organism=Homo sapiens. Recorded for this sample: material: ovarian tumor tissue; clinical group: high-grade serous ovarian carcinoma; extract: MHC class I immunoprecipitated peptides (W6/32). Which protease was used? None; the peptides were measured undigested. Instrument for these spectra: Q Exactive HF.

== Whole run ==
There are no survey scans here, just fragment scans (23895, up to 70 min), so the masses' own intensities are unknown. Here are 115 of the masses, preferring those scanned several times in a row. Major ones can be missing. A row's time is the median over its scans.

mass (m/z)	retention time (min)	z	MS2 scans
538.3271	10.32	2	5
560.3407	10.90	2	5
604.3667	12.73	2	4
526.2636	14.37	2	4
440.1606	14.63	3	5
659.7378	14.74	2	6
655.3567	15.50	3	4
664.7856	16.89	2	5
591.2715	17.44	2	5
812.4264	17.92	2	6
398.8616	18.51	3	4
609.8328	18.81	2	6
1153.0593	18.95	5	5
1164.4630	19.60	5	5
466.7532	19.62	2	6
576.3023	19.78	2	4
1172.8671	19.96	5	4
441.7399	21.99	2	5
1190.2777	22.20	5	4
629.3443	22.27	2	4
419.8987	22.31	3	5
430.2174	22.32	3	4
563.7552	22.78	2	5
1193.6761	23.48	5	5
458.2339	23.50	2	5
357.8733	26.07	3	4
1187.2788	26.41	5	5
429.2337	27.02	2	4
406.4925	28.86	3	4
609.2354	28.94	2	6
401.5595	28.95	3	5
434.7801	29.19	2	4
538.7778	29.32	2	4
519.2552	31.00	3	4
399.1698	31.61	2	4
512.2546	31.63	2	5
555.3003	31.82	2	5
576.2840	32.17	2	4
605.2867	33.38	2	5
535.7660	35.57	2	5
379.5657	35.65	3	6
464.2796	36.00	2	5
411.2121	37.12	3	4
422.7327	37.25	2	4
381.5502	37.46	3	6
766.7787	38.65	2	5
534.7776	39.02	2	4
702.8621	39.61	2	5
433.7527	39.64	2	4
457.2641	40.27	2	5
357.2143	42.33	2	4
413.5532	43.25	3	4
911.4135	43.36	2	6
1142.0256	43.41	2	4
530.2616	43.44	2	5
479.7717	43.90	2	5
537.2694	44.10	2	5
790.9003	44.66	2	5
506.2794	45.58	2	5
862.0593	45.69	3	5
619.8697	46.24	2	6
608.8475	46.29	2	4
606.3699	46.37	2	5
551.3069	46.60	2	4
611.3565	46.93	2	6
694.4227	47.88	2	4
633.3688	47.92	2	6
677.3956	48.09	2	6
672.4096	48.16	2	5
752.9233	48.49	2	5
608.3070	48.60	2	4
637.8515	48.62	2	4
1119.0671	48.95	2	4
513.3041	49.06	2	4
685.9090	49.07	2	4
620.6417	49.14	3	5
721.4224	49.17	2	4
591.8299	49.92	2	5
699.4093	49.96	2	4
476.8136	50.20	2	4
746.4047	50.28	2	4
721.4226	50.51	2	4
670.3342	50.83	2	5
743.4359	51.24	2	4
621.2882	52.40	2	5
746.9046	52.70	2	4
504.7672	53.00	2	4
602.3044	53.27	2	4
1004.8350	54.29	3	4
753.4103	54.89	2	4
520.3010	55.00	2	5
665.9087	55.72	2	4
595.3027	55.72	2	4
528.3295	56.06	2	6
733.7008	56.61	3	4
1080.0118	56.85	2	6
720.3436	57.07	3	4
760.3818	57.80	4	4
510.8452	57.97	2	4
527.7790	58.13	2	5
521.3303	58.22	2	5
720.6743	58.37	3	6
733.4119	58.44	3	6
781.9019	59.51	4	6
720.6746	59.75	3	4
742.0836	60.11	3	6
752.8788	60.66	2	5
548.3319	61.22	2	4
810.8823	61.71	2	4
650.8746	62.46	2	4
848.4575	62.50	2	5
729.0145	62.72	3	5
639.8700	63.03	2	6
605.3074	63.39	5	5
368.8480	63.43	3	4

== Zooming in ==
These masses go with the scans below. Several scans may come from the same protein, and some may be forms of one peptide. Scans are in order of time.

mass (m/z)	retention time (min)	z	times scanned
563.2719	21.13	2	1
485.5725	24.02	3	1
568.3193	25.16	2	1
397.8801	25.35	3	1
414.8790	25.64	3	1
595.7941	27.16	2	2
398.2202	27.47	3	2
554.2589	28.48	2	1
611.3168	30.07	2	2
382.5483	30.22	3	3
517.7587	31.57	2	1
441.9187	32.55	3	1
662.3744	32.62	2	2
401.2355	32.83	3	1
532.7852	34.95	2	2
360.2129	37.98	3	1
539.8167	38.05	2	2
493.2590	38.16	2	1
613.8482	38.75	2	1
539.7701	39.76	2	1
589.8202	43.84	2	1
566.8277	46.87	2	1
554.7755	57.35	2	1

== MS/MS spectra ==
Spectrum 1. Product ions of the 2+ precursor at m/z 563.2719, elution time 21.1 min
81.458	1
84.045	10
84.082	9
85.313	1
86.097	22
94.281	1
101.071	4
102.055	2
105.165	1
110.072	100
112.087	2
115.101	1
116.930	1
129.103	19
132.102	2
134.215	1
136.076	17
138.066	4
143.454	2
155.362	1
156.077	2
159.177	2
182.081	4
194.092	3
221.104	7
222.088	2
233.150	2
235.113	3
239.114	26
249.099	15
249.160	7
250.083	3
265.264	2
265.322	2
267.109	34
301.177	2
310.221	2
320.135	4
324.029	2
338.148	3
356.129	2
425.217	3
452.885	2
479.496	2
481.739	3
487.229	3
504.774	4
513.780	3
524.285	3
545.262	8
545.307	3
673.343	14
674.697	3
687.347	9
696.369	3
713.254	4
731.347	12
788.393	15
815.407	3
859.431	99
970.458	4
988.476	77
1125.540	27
Annotation: 182.081 is y1 +Y, 425.217 is y3 +RS, 524.285 is y4 +V, 687.347 is y5 +Y, 788.393 is y6 +T, 859.431 is y7 +A, 988.476 is y8 +E, 267.109 is b2 +HE, 338.148 is b3 +A, 970.458 is y8-H2O, 249.099 is b2-H2O, 320.135 is b3-H2O, 239.114 is a2, 1125.540 is parent, 84.045 is E-H2O immonium, 102.055 is E immonium, 110.072 is H immonium, 112.087 is R-NH3 immonium, 136.076 is Y immonium
Top hit: HEATYVRSY (very strong)
From: Pleckstrin homology domain-containing family B member 1 (PLEKHB1, Q9UF11)

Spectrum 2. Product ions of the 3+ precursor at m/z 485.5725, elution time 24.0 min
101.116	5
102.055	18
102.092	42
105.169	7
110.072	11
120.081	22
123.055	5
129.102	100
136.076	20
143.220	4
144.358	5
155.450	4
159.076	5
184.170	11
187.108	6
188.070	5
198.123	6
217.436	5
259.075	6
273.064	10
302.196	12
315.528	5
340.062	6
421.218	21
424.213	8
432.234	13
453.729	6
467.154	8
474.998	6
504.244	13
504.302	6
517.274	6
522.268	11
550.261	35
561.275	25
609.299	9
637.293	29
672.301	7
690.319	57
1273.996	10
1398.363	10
Annotation: 432.234 is y3 +ARW, 561.275 is y4 +E, 690.319 is y5 +E, 421.218 is b3 +RTY, 550.261 is b4 +E, 637.293 is b5 +S, 522.268 is a4, 609.299 is a5, 102.055 is E immonium, 136.076 is Y immonium
Top hit: RTYESKEEARW (very strong)
From: Cathepsin F (CTSF, Q9UBX1)

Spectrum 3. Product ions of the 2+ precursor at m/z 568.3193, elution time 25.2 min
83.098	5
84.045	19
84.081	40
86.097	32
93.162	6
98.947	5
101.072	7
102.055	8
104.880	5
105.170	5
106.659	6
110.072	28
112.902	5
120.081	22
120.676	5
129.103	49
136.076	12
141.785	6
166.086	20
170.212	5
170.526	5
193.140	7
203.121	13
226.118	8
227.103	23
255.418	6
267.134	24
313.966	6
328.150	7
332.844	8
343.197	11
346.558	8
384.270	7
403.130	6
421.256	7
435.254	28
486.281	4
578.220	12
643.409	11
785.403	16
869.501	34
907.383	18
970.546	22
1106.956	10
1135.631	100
Annotation: 166.086 is y1 +F, 267.134 is y2 +T, 384.270 is b3 +KVR, 643.409 is b5 +KM, 869.501 is b7 +PE, 435.254 is b7++, 970.546 is b8 +T, 1135.631 is parent, 328.150 is internal PET, 84.045 is E-H2O immonium, 84.081 is K-NH3 immonium, 102.055 is E immonium, 120.081 is F immonium
Top hit: KVRKMPETF (very strong)
From: NEDD4 family-interacting protein 1 (NDFIP1, Q9BT67)

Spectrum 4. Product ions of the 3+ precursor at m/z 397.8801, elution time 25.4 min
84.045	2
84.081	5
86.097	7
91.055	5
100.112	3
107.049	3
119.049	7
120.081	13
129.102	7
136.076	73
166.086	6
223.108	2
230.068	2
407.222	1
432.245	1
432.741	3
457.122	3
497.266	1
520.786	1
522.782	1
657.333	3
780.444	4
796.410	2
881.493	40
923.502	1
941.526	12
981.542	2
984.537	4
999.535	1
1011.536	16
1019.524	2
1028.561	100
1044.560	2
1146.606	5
Annotation: 166.086 is y1 +F, 657.333 is y5, 407.222 is y6++ +R, 941.526 is y7 +K, 1028.561 is y8 +S, 796.410 is y6-NH3, 1011.536 is y8-NH3, 223.108 is a2, 84.081 is K-NH3 immonium, 120.081 is F immonium, 136.076 is Y immonium
Top hit: YSKRFRSTF (very strong)
From: Carbohydrate sulfotransferase 15 (CHST15, Q7LFX5)

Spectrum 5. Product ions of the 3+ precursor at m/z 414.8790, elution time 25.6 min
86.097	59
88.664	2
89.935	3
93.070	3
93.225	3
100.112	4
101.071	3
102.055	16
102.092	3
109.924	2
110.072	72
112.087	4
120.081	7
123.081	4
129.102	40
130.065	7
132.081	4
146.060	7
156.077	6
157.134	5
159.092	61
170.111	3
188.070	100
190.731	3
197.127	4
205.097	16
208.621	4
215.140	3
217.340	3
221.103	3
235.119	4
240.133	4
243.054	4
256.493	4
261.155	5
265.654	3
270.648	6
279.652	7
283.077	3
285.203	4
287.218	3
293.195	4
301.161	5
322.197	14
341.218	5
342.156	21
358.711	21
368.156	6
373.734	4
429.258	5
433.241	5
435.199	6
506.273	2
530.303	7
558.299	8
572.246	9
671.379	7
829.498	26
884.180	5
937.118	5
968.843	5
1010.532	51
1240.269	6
Annotation: 205.097 is y1 +W, 342.156 is y2 +H, 572.246 is y4 +TE, 301.161 is b3 +GSR, 429.258 is b4 +K, 558.299 is b5 +E, 279.652 is b5++, 671.379 is b6 +I, 270.648 is b5-H2O++, 530.303 is a5, 368.156 is internal TEH, 86.097 is L/I immonium, 102.055 is E immonium, 110.072 is H immonium, 112.087 is R-NH3 immonium, 159.092 is W immonium
Top hit: GSRKEITEHW (very strong)
From: TBC1 domain family member 9 (TBC1D9, Q6ZT07)

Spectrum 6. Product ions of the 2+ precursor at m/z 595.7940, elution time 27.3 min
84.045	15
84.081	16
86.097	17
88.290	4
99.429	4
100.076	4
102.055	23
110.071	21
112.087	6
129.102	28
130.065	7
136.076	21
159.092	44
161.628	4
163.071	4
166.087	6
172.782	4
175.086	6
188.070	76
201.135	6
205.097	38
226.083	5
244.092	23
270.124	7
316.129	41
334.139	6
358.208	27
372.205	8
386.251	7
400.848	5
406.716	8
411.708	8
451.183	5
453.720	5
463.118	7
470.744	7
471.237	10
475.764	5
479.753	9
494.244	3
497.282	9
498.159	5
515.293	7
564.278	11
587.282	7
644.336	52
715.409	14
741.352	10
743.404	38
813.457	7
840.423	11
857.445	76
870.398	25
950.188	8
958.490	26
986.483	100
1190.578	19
Annotation: 205.097 is y1 +W, 334.139 is y2 +E, 386.251 is b3 +RTK, 515.293 is b4 +E, 644.336 is b5 +E, 743.404 is b6 +V, 372.205 is b6++, 857.445 is b7 +N, 986.483 is b8 +E, 316.129 is y2-H2O, 497.282 is b4-H2O, 840.423 is b7-NH3, 715.409 is a6, 958.490 is a8, 587.282 is parent-NH3++, 1190.578 is parent, 226.083 is internal NE-H2O, 244.092 is internal NE, 84.045 is E-H2O immonium, 84.081 is K-NH3 immonium, 102.055 is E immonium, 112.087 is R-NH3 immonium, 159.092 is W immonium
Top hit: RTKEEVNEW (very strong)
From: mRNA turnover protein 4 homolog (MRTO4, Q9UKD2)

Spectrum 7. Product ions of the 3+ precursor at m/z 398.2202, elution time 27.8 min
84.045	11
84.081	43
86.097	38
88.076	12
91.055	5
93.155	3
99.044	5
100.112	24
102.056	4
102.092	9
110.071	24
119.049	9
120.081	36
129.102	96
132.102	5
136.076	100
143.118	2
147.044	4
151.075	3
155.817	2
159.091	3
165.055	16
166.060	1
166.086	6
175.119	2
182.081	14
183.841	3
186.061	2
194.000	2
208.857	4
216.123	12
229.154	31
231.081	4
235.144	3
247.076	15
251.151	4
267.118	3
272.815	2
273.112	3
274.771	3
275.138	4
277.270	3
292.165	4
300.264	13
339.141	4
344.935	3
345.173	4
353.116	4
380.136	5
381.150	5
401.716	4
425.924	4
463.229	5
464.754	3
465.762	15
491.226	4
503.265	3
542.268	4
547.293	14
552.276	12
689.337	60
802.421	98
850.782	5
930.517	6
Annotation: 166.086 is y1 +F, 552.276 is y4 +RET, 689.337 is y5 +H, 345.173 is y5++, 802.421 is y6 +L, 401.716 is y6++, 930.517 is y7 +K, 465.762 is y7++, 547.293 is y8++ +Y, 235.144 is a2, 251.151 is internal LH, 292.165 is internal YK, 84.045 is E-H2O immonium, 84.081 is K-NH3 immonium, 86.097 is L/I immonium, 102.056 is E immonium, 110.071 is H immonium, 120.081 is F immonium, 136.076 is Y immonium
Top hit: VYKLHRETF (very strong)
From: G1/S-specific cyclin-E1 (CCNE1, P24864)

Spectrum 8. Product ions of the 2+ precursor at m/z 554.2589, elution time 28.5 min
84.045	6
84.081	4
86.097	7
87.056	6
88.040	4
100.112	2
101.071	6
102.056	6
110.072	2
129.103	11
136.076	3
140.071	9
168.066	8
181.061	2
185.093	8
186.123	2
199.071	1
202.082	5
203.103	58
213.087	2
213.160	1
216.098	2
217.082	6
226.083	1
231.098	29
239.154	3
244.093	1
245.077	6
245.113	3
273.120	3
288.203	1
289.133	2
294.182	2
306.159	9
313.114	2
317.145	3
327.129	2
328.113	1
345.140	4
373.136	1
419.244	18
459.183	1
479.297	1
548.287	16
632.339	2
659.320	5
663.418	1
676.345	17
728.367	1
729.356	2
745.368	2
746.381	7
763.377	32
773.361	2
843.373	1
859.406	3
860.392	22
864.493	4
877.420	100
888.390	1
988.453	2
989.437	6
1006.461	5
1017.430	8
Annotation: 306.159 is y2 +RM, 419.244 is y3 +L, 548.287 is y4 +E, 676.345 is y5 +Q, 763.377 is y6 +S, 877.420 is y7 +N, 1006.461 is y8 +E, 231.098 is b2 +TE, 345.140 is b3 +N, 289.133 is y2-NH3, 659.320 is y5-NH3, 745.368 is y6-H2O, 859.406 is y7-H2O, 860.392 is y7-NH3, 988.453 is y8-H2O, 989.437 is y8-NH3, 213.087 is b2-H2O, 327.129 is b3-H2O, 328.113 is b3-NH3, 203.103 is a2, 317.145 is a3, 202.082 is internal NS, 216.098 is internal SQ, 226.083 is internal EN-H2O, 244.093 is internal EN, 459.183 is internal ENSQ, 84.045 is E-H2O immonium, 86.097 is L/I immonium, 87.056 is N immonium, 101.071 is Q immonium, 102.056 is E immonium
Top hit: TENSQELRM (very strong)
From: Transmembrane protease serine 4 (TMPRSS4, Q9NRS4)

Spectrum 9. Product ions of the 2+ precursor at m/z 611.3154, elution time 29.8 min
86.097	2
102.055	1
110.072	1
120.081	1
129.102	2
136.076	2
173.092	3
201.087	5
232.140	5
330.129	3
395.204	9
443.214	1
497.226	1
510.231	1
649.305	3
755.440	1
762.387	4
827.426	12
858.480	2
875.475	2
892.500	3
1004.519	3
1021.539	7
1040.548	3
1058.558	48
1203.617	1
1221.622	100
Annotation: 395.204 is y3 +GRY, 510.231 is y4 +D, 892.500 is y7 +LIR, 1021.539 is y8 +E, 201.087 is b2 +AE, 330.129 is b3 +E, 443.214 is b4 +L, 827.426 is b7 +IRD, 1040.548 is b9 +GR, 649.305 is y5-NH3, 762.387 is y6-NH3, 875.475 is y7-NH3, 1004.519 is y8-NH3, 173.092 is a2, 1221.622 is parent, 86.097 is L/I immonium, 102.055 is E immonium, 136.076 is Y immonium
Top hit: AEELIRDGRY (very strong)
From: DnaJ homolog subfamily C member 3 (DNAJC3, Q13217)

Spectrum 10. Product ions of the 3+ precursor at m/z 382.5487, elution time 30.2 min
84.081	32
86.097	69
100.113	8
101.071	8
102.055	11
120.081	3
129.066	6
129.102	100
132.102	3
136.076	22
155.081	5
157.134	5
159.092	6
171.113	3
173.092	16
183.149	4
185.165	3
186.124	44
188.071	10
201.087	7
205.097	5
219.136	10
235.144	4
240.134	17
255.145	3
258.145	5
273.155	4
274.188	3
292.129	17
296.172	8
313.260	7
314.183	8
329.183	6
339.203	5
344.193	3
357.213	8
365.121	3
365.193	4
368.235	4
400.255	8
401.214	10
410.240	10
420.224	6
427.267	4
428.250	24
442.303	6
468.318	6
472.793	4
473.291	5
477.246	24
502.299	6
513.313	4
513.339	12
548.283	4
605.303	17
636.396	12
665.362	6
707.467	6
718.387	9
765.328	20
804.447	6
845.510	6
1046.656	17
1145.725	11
Annotation: 205.097 is y1 +W, 292.129 is y2 +S, 420.224 is y3 +K, 477.246 is y4 +G, 548.283 is y5 +A, 605.303 is y6 +G, 718.387 is y7 +I, 273.155 is y8+++ +V, 201.087 is b2 +AE, 329.183 is b3 +K, 428.250 is b4 +V, 410.240 is b4-H2O, 173.092 is a2, 400.255 is a4, 314.183 is internal GAGK, 339.203 is internal EKV-H2O, 344.193 is internal AGKS, 357.213 is internal EKV, 84.081 is K-NH3 immonium, 86.097 is L/I immonium, 102.055 is E immonium, 159.092 is W immonium
Top hit: AEKVIGAGKSW (very strong)
From: Cysteine and glycine-rich protein 1 (CSRP1, P21291)

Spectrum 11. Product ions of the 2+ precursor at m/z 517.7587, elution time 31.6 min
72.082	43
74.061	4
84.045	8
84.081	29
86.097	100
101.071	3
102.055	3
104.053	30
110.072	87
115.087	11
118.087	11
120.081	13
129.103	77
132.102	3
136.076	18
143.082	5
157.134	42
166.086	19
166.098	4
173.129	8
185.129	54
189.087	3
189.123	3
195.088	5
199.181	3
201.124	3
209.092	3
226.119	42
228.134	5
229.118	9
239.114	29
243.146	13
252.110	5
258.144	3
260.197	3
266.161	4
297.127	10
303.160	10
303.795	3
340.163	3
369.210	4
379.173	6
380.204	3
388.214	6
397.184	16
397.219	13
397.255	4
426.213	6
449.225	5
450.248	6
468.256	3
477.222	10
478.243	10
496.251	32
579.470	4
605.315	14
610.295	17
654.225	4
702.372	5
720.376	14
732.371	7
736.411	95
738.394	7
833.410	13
Annotation: 166.086 is y1 +F, 297.127 is y2 +M, 449.225 is y8++, 239.114 is b2 +HT, 397.184 is b4 +SA, 496.251 is b5 +V, 610.295 is b6 +N, 738.394 is b7 +K, 379.173 is b4-H2O, 478.243 is b5-H2O, 720.376 is b7-H2O, 426.213 is b8-H2O++, 468.256 is a5, 258.144 is internal SAV, 72.082 is V immonium, 74.061 is T immonium, 84.081 is K-NH3 immonium, 104.053 is M immonium, 110.072 is H immonium, 120.081 is F immonium
Top hit: HTSAVNKMF (very strong)
From: F-box only protein 4 (FBXO4, Q9UKT5)

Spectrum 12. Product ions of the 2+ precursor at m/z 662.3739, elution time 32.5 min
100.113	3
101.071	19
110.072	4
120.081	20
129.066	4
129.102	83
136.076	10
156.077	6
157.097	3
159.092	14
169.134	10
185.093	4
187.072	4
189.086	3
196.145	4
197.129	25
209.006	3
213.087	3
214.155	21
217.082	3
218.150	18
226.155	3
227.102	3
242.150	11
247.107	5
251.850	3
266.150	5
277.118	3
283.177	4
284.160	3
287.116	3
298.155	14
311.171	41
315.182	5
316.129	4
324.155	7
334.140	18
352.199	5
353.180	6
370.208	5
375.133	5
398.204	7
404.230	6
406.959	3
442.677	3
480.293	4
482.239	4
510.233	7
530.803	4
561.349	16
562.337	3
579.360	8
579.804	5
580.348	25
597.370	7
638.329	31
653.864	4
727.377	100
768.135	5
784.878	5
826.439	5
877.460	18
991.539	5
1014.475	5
Annotation: 218.150 is y2 +KA, 404.230 is y3 +W, 727.377 is y6 +PPE, 826.439 is y7 +V, 242.150 is b2 +QL, 370.208 is b3 +Q, 597.370 is b5 +KV, 352.199 is b3-H2O, 353.180 is b3-NH3, 480.293 is b4-H2O, 579.360 is b5-H2O, 580.348 is b5-NH3, 101.071 is a1, 214.155 is a2, 653.864 is parent-NH3++, 324.155 is internal PPE, 510.233 is internal PPEW, 638.329 is internal PPEWK, 159.092 is W immonium
Top hit: QLQKVPPEWKA (very strong)
From: Fibrinogen alpha chain (FGA, P02671)

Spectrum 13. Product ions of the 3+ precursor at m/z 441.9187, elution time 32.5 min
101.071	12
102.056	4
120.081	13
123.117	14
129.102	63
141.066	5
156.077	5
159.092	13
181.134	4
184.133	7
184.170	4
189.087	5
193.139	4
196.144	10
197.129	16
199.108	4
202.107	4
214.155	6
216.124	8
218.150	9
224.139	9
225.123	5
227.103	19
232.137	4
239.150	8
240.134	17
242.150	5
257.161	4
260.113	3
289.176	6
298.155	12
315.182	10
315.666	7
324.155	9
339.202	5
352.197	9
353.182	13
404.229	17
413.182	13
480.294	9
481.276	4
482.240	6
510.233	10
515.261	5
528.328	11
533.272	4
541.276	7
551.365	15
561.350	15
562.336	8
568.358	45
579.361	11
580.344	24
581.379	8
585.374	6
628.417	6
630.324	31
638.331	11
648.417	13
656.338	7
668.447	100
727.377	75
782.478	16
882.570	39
The same neutral mass as scan 12, at another charge and at about the same time. Shared peaks include scan 12's b2, y2, y3 and y6.
Annotation: 218.150 is y2 +KA, 404.229 is y3 +W, 533.272 is y4 +E, 630.324 is y5 +P, 315.666 is y5++, 727.377 is y6 +P, 242.150 is b2 +QL, 515.261 is y4-H2O, 224.139 is b2-H2O, 225.123 is b2-NH3, 352.197 is b3-H2O, 353.182 is b3-NH3, 480.294 is b4-H2O, 481.276 is b4-NH3, 579.361 is b5-H2O, 580.344 is b5-NH3, 339.202 is b6-NH3++, 101.071 is a1, 214.155 is a2, 324.155 is internal PPE, 413.182 is internal PEW, 510.233 is internal PPEW, 541.276 is internal PEWK, 638.331 is internal PPEWK, 102.056 is E immonium, 159.092 is W immonium
Top hit: QLQKVPPEWKA (very strong)
From: Fibrinogen alpha chain (FGA, P02671)

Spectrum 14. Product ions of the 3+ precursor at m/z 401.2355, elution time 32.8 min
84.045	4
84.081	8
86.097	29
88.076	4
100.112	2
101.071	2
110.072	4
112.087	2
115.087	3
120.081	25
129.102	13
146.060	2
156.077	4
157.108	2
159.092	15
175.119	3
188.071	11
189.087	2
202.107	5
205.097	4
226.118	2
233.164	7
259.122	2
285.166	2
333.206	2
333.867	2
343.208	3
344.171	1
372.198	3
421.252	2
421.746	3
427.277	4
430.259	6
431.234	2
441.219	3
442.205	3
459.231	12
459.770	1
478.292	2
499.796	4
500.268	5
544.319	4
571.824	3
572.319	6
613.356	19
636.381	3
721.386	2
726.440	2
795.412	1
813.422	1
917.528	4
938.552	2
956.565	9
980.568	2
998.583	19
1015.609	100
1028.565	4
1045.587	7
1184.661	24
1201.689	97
Annotation: 205.097 is y1 +W, 917.528 is y7, 1045.587 is y8 +Q, 285.166 is b2 +RQ, 372.198 is b3 +S, 459.231 is b4 +S, 572.319 is b5 +I, 421.252 is b7++ +LR, 344.171 is y2-NH3, 500.268 is y3-NH3, 613.356 is y4-NH3, 726.440 is y5-NH3, 1028.565 is y8-NH3, 441.219 is b4-H2O, 442.205 is b4-NH3, 980.568 is b8-NH3, 431.234 is a4, 544.319 is a5, 1201.689 is parent, 84.045 is Q-NH3 immonium, 86.097 is L/I immonium, 101.071 is Q immonium, 112.087 is R-NH3 immonium, 159.092 is W immonium
Top hit: RQSSILRRW (very strong)
From: Pleckstrin homology domain-containing family B member 1 (PLEKHB1, Q9UF11)

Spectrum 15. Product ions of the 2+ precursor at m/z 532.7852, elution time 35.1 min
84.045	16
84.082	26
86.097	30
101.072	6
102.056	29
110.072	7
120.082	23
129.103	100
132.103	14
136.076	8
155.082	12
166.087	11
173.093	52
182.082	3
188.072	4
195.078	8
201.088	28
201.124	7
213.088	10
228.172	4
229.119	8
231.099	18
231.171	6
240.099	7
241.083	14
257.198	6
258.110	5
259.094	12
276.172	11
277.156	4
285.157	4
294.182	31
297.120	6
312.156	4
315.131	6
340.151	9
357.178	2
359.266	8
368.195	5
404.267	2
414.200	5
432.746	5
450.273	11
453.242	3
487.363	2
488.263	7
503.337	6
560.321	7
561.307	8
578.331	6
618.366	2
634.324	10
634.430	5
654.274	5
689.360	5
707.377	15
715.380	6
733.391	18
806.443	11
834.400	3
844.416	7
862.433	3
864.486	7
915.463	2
Annotation: 132.103 is y1 +L, 231.171 is y2 +V, 359.266 is y3 +K, 487.363 is y4 +K, 634.430 is y5 +F, 864.486 is y7 +DD, 432.746 is y7++, 201.088 is b2 +AE, 834.400 is b7, 488.263 is y8-H2O++, 915.463 is b8-H2O, 173.093 is a2, 404.267 is internal FKK, 503.337 is internal FKKV, 84.045 is E-H2O immonium, 84.082 is K-NH3 immonium, 86.097 is L/I immonium, 102.056 is E immonium, 120.082 is F immonium
Top hit: AEDDFKKVL (very strong)
From: DnaJ homolog subfamily C member 3 (DNAJC3, Q13217)

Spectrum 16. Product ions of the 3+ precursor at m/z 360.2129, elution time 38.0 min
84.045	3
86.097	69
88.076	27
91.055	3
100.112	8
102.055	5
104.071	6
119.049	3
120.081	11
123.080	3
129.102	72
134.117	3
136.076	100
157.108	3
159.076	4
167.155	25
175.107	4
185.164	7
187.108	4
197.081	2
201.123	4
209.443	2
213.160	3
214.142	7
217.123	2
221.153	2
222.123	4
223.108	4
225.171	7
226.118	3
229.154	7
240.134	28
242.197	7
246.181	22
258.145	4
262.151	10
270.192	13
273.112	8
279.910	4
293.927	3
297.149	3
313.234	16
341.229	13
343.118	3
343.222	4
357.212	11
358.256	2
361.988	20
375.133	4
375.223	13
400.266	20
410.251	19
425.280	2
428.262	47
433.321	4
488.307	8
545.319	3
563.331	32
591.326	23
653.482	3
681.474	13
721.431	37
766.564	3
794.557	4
Annotation: 246.181 is y2 +KV, 375.223 is y3 +E, 488.307 is y4 +L, 270.192 is b2 +RL, 341.229 is b3 +A, 428.262 is b4 +S, 591.326 is b5 +Y, 229.154 is y2-NH3, 357.212 is y3-H2O, 410.251 is b4-H2O, 242.197 is a2, 313.234 is a3, 400.266 is a4, 563.331 is a5, 159.076 is internal AS, 240.134 is internal EK-H2O, 258.145 is internal EK, 84.045 is E-H2O immonium, 86.097 is L/I immonium, 102.055 is E immonium, 136.076 is Y immonium
Top hit: RLASYLEKV (very strong)
From: Keratin, type I cytoskeletal 13 (KRT13, P13646) (or a close relative), a common contaminant

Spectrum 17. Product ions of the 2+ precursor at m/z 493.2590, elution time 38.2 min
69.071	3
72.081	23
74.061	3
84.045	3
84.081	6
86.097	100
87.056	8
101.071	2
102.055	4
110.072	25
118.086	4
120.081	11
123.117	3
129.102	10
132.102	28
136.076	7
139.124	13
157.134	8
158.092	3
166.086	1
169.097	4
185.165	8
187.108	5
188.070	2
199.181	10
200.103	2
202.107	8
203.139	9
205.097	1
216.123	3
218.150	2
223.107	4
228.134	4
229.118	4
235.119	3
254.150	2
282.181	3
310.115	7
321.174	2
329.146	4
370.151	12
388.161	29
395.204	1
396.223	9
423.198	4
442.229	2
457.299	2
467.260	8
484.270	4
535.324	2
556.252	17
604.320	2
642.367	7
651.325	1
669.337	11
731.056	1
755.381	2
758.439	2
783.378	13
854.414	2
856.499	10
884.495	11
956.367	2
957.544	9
Annotation: 132.102 is y1 +I, 203.139 is y2 +A, 388.161 is b3 +SYH, 556.252 is b5 +PA, 669.337 is b6 +L, 783.378 is b7 +N, 854.414 is b8 +A, 370.151 is b3-H2O, 651.325 is b6-H2O, 223.107 is a2, 755.381 is a7, 169.097 is internal PA, 228.134 is internal LN, 235.119 is internal HP, 282.181 is internal PAL, 396.223 is internal PALN, 467.260 is internal PALNA, 86.097 is L/I immonium, 87.056 is N immonium, 110.072 is H immonium, 136.076 is Y immonium
Top hit: SYHPALNAI (very strong)
From: Dual E2 ubiquitin-conjugating enzyme/E3 ubiquitin-protein ligase BIRC6 (BIRC6, Q9NR09)

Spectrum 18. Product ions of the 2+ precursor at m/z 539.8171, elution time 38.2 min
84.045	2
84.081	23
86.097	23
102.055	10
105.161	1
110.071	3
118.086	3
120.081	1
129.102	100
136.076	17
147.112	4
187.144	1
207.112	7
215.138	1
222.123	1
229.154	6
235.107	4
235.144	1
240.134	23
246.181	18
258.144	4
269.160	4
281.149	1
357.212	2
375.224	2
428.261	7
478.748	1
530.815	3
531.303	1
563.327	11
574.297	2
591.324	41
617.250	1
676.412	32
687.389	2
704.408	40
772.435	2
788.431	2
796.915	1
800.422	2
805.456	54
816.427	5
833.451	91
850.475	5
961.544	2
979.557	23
Same neutral mass as scan 16, in a different charge state and at about the same time. The peaks in common include scan 16's b4, b5, y2 and y3.
Annotation: 118.086 is y1 +V, 246.181 is y2 +K, 375.224 is y3 +E, 428.261 is b4, 591.324 is b5 +Y, 704.408 is b6 +L, 833.451 is b7 +E, 961.544 is b8 +K, 229.154 is y2-NH3, 357.212 is y3-H2O, 574.297 is b5-NH3, 816.427 is b7-NH3, 563.327 is a5, 676.412 is a6, 805.456 is a7, 530.815 is parent-H2O++, 531.303 is parent-NH3++, 240.134 is internal EK-H2O, 258.144 is internal EK, 84.045 is E-H2O immonium, 84.081 is K-NH3 immonium, 86.097 is L/I immonium, 102.055 is E immonium, 136.076 is Y immonium
Top hit: RLASYLEKV (very strong)
From: Keratin, type I cytoskeletal 13 (KRT13, P13646) (or a close relative), a common contaminant

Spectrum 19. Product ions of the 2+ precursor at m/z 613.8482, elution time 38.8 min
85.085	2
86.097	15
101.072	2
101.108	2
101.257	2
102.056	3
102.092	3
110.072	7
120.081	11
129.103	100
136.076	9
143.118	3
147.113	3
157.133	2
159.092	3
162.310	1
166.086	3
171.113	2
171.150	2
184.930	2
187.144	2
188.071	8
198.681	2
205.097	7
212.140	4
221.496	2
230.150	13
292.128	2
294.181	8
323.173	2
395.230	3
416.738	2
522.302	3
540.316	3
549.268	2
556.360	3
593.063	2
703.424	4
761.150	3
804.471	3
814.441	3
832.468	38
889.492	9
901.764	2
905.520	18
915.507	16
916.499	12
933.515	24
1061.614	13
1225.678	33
Annotation: 166.086 is y1 +F, 294.181 is y2 +K, 395.230 is y3 +T, 230.150 is b2 +KT, 556.360 is b5 +RGI, 703.424 is b6 +F, 832.468 is b7 +E, 416.738 is b7++, 933.515 is b8 +T, 1061.614 is b9 +K, 212.140 is b2-H2O, 915.507 is b8-H2O, 522.302 is b9-H2O++, 101.108 is a1, 804.471 is a7, 905.520 is a8, 143.118 is internal GI-CO, 171.113 is internal GI, 86.097 is L/I immonium, 102.056 is E immonium, 120.081 is F immonium
Top hit: KTRGIFETKF (very strong)
From: Hexokinase-1 (HK1, P19367) (or a close relative)

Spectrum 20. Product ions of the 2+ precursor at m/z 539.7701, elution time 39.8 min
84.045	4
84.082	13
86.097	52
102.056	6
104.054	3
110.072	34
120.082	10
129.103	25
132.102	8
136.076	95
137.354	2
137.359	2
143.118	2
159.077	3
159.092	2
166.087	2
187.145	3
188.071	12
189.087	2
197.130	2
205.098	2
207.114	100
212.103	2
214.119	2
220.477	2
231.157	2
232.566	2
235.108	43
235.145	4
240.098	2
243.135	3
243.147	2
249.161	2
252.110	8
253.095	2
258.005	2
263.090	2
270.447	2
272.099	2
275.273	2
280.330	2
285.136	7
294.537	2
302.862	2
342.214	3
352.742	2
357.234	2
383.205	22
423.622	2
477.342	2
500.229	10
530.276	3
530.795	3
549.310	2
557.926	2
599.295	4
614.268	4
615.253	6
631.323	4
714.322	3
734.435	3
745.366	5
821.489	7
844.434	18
Annotation: 132.102 is y1 +I, 383.205 is y3 +HN, 530.276 is y4 +F, 631.323 is y5 +T, 745.366 is y6 +N, 844.434 is y7 +V, 235.108 is b2 +AY, 207.114 is a2, 214.119 is internal VN, 252.110 is internal HN, 285.136 is internal FH, 500.229 is internal NTFH, 86.097 is L/I immonium, 110.072 is H immonium, 120.082 is F immonium, 136.076 is Y immonium
Top hit: AYVNTFHNI (very strong)
From: Battenin (CLN3, Q13286)

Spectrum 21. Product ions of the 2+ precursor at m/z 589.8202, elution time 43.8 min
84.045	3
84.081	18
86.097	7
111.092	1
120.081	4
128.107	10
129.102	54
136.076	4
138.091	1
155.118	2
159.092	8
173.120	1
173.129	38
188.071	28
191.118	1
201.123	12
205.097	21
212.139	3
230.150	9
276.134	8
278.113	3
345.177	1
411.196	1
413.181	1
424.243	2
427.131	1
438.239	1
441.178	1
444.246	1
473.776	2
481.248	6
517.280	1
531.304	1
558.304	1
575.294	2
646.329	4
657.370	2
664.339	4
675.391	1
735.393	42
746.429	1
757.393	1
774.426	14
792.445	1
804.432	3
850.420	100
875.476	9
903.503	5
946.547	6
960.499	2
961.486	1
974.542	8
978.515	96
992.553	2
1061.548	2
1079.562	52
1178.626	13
Annotation: 205.097 is y1 +W, 276.134 is y2 +A, 735.393 is y6, 850.420 is y7 +D, 978.515 is y8 +K, 1079.562 is y9 +T, 201.123 is b2 +VT, 444.246 is b4 +KD, 657.370 is b6 +GR, 903.503 is b8 +VF, 974.542 is b9 +A, 960.499 is y8-H2O, 961.486 is y8-NH3, 481.248 is y8-NH3++, 1061.548 is y9-H2O, 173.129 is a2, 946.547 is a9, 1178.626 is parent, 212.139 is internal TK-H2O, 230.150 is internal TK, 345.177 is internal TKD, 84.081 is K-NH3 immonium, 120.081 is F immonium, 159.092 is W immonium
Top hit: VTKDGRVFAW (very strong)
From: Regulator of chromosome condensation (RCC1, P18754)

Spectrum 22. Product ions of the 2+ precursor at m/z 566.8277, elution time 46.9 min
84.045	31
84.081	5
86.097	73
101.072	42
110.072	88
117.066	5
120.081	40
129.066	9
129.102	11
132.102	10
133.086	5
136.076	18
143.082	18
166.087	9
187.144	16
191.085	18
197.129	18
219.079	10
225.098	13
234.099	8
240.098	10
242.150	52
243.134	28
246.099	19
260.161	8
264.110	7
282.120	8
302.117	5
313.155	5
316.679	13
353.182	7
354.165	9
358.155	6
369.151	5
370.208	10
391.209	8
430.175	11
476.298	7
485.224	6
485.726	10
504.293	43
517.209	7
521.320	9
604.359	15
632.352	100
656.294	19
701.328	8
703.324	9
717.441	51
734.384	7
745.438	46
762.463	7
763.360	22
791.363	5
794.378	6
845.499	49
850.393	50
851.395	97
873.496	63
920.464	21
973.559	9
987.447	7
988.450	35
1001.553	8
Annotation: 132.102 is y1 +I, 260.161 is y2 +Q, 391.209 is b3 +RYA, 504.293 is b4 +L, 632.352 is b5 +Q, 316.679 is b5++, 745.438 is b6 +L, 873.496 is b7 +Q, 1001.553 is b8 +Q, 242.150 is y2-H2O, 243.134 is y2-NH3, 370.208 is y3-H2O, 476.298 is a4, 604.359 is a5, 717.441 is a6, 845.499 is a7, 973.559 is a8, 84.045 is Q-NH3 immonium, 86.097 is L/I immonium, 101.072 is Q immonium, 136.076 is Y immonium
Top hit: RYALQLQQI (very strong)
From: Keratin, type I cytoskeletal 13 (KRT13, P13646) (or a close relative), a common contaminant
Probably co-isolated: GSHSMRYFF, 2+, precursor 566.26. Ions: 166.087 is y1, 282.120 is b3, 313.155 is y2, 369.151 is b4, 656.294 is b6, 763.360 is y5, 850.393 is y6, 987.447 is y7

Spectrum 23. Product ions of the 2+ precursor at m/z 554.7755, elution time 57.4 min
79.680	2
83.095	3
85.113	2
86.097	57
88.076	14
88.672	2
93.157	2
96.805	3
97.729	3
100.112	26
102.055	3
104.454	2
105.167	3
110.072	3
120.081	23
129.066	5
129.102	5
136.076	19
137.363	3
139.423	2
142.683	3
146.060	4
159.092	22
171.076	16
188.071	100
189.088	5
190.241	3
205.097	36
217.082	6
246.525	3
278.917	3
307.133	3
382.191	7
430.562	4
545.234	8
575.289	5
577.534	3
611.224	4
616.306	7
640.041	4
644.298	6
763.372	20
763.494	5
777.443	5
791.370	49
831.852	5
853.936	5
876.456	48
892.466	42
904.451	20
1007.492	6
Annotation: 205.097 is y1 +W, 777.443 is y6, 892.466 is y7 +D, 1007.492 is y8 +D, 217.082 is b2 +TD, 545.234 is b5 +DGR, 644.298 is b6 +V, 791.370 is b7 +F, 904.451 is b8 +L, 189.088 is a2, 616.306 is a6, 763.372 is a7, 876.456 is a8, 86.097 is L/I immonium, 120.081 is F immonium, 159.092 is W immonium
Top hit: TDDGRVFLW (very strong)
From: Regulator of chromosome condensation (RCC1, P18754)

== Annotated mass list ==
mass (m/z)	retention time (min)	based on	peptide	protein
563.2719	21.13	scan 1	HEATYVRSY	PLEKHB1
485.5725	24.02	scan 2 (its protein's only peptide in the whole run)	RTYESKEEARW	CTSF (rests on one peptide)
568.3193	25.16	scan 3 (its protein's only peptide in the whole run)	KVRKMPETF	NDFIP1 (rests on one peptide)
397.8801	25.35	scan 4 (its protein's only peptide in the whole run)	YSKRFRSTF	CHST15 (rests on one peptide)
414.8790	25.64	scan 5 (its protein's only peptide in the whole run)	GSRKEITEHW	TBC1D9 (rests on one peptide)
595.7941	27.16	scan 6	RTKEEVNEW	MRTO4
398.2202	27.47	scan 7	VYKLHRETF	CCNE1
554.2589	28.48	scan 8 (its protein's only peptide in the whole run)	TENSQELRM	TMPRSS4 (rests on one peptide)
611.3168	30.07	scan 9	AEELIRDGRY	DNAJC3
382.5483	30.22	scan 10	AEKVIGAGKSW	CSRP1
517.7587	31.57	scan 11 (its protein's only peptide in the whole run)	HTSAVNKMF	FBXO4 (rests on one peptide)
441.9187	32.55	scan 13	QLQKVPPEWKA	FGA
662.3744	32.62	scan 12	QLQKVPPEWKA	FGA
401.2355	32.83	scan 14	RQSSILRRW	PLEKHB1
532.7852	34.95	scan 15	AEDDFKKVL	DNAJC3
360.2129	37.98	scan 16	RLASYLEKV	KRT13 (or a close relative), a contaminant
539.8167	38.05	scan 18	RLASYLEKV	KRT13 (or a close relative), a contaminant
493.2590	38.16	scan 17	SYHPALNAI	BIRC6
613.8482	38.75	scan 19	KTRGIFETKF	HK1 (or a close relative)
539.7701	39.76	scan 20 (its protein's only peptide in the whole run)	AYVNTFHNI	CLN3 (rests on one peptide)
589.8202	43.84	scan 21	VTKDGRVFAW	RCC1
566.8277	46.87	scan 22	RYALQLQQI	KRT13 (or a close relative), a contaminant
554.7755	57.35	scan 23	TDDGRVFLW	RCC1

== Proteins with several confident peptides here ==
- Scans 1 and 14: 2 peptides of Pleckstrin homology domain-containing family B member 1 (PLEKHB1, Q9UF11). These scans cover residues 30-38 and 184-192 of its 243 residues.
- Scans 9 and 15: 2 peptides of DnaJ homolog subfamily C member 3 (DNAJC3, Q13217). These scans cover residues 124-132 and 275-284 of its 504 residues.
- Scans 16, 18 and 22: 2 peptides of Keratin, type I cytoskeletal 13 (KRT13, P13646), a common contaminant. These scans cover residues 114-122 and 355-363 of its 458 residues. 1 of the peptides could also come from a close relative.
- Scans 21 and 23: 2 peptides of Regulator of chromosome condensation (RCC1, P18754). These scans cover residues 135-143 and 360-369 of its 421 residues.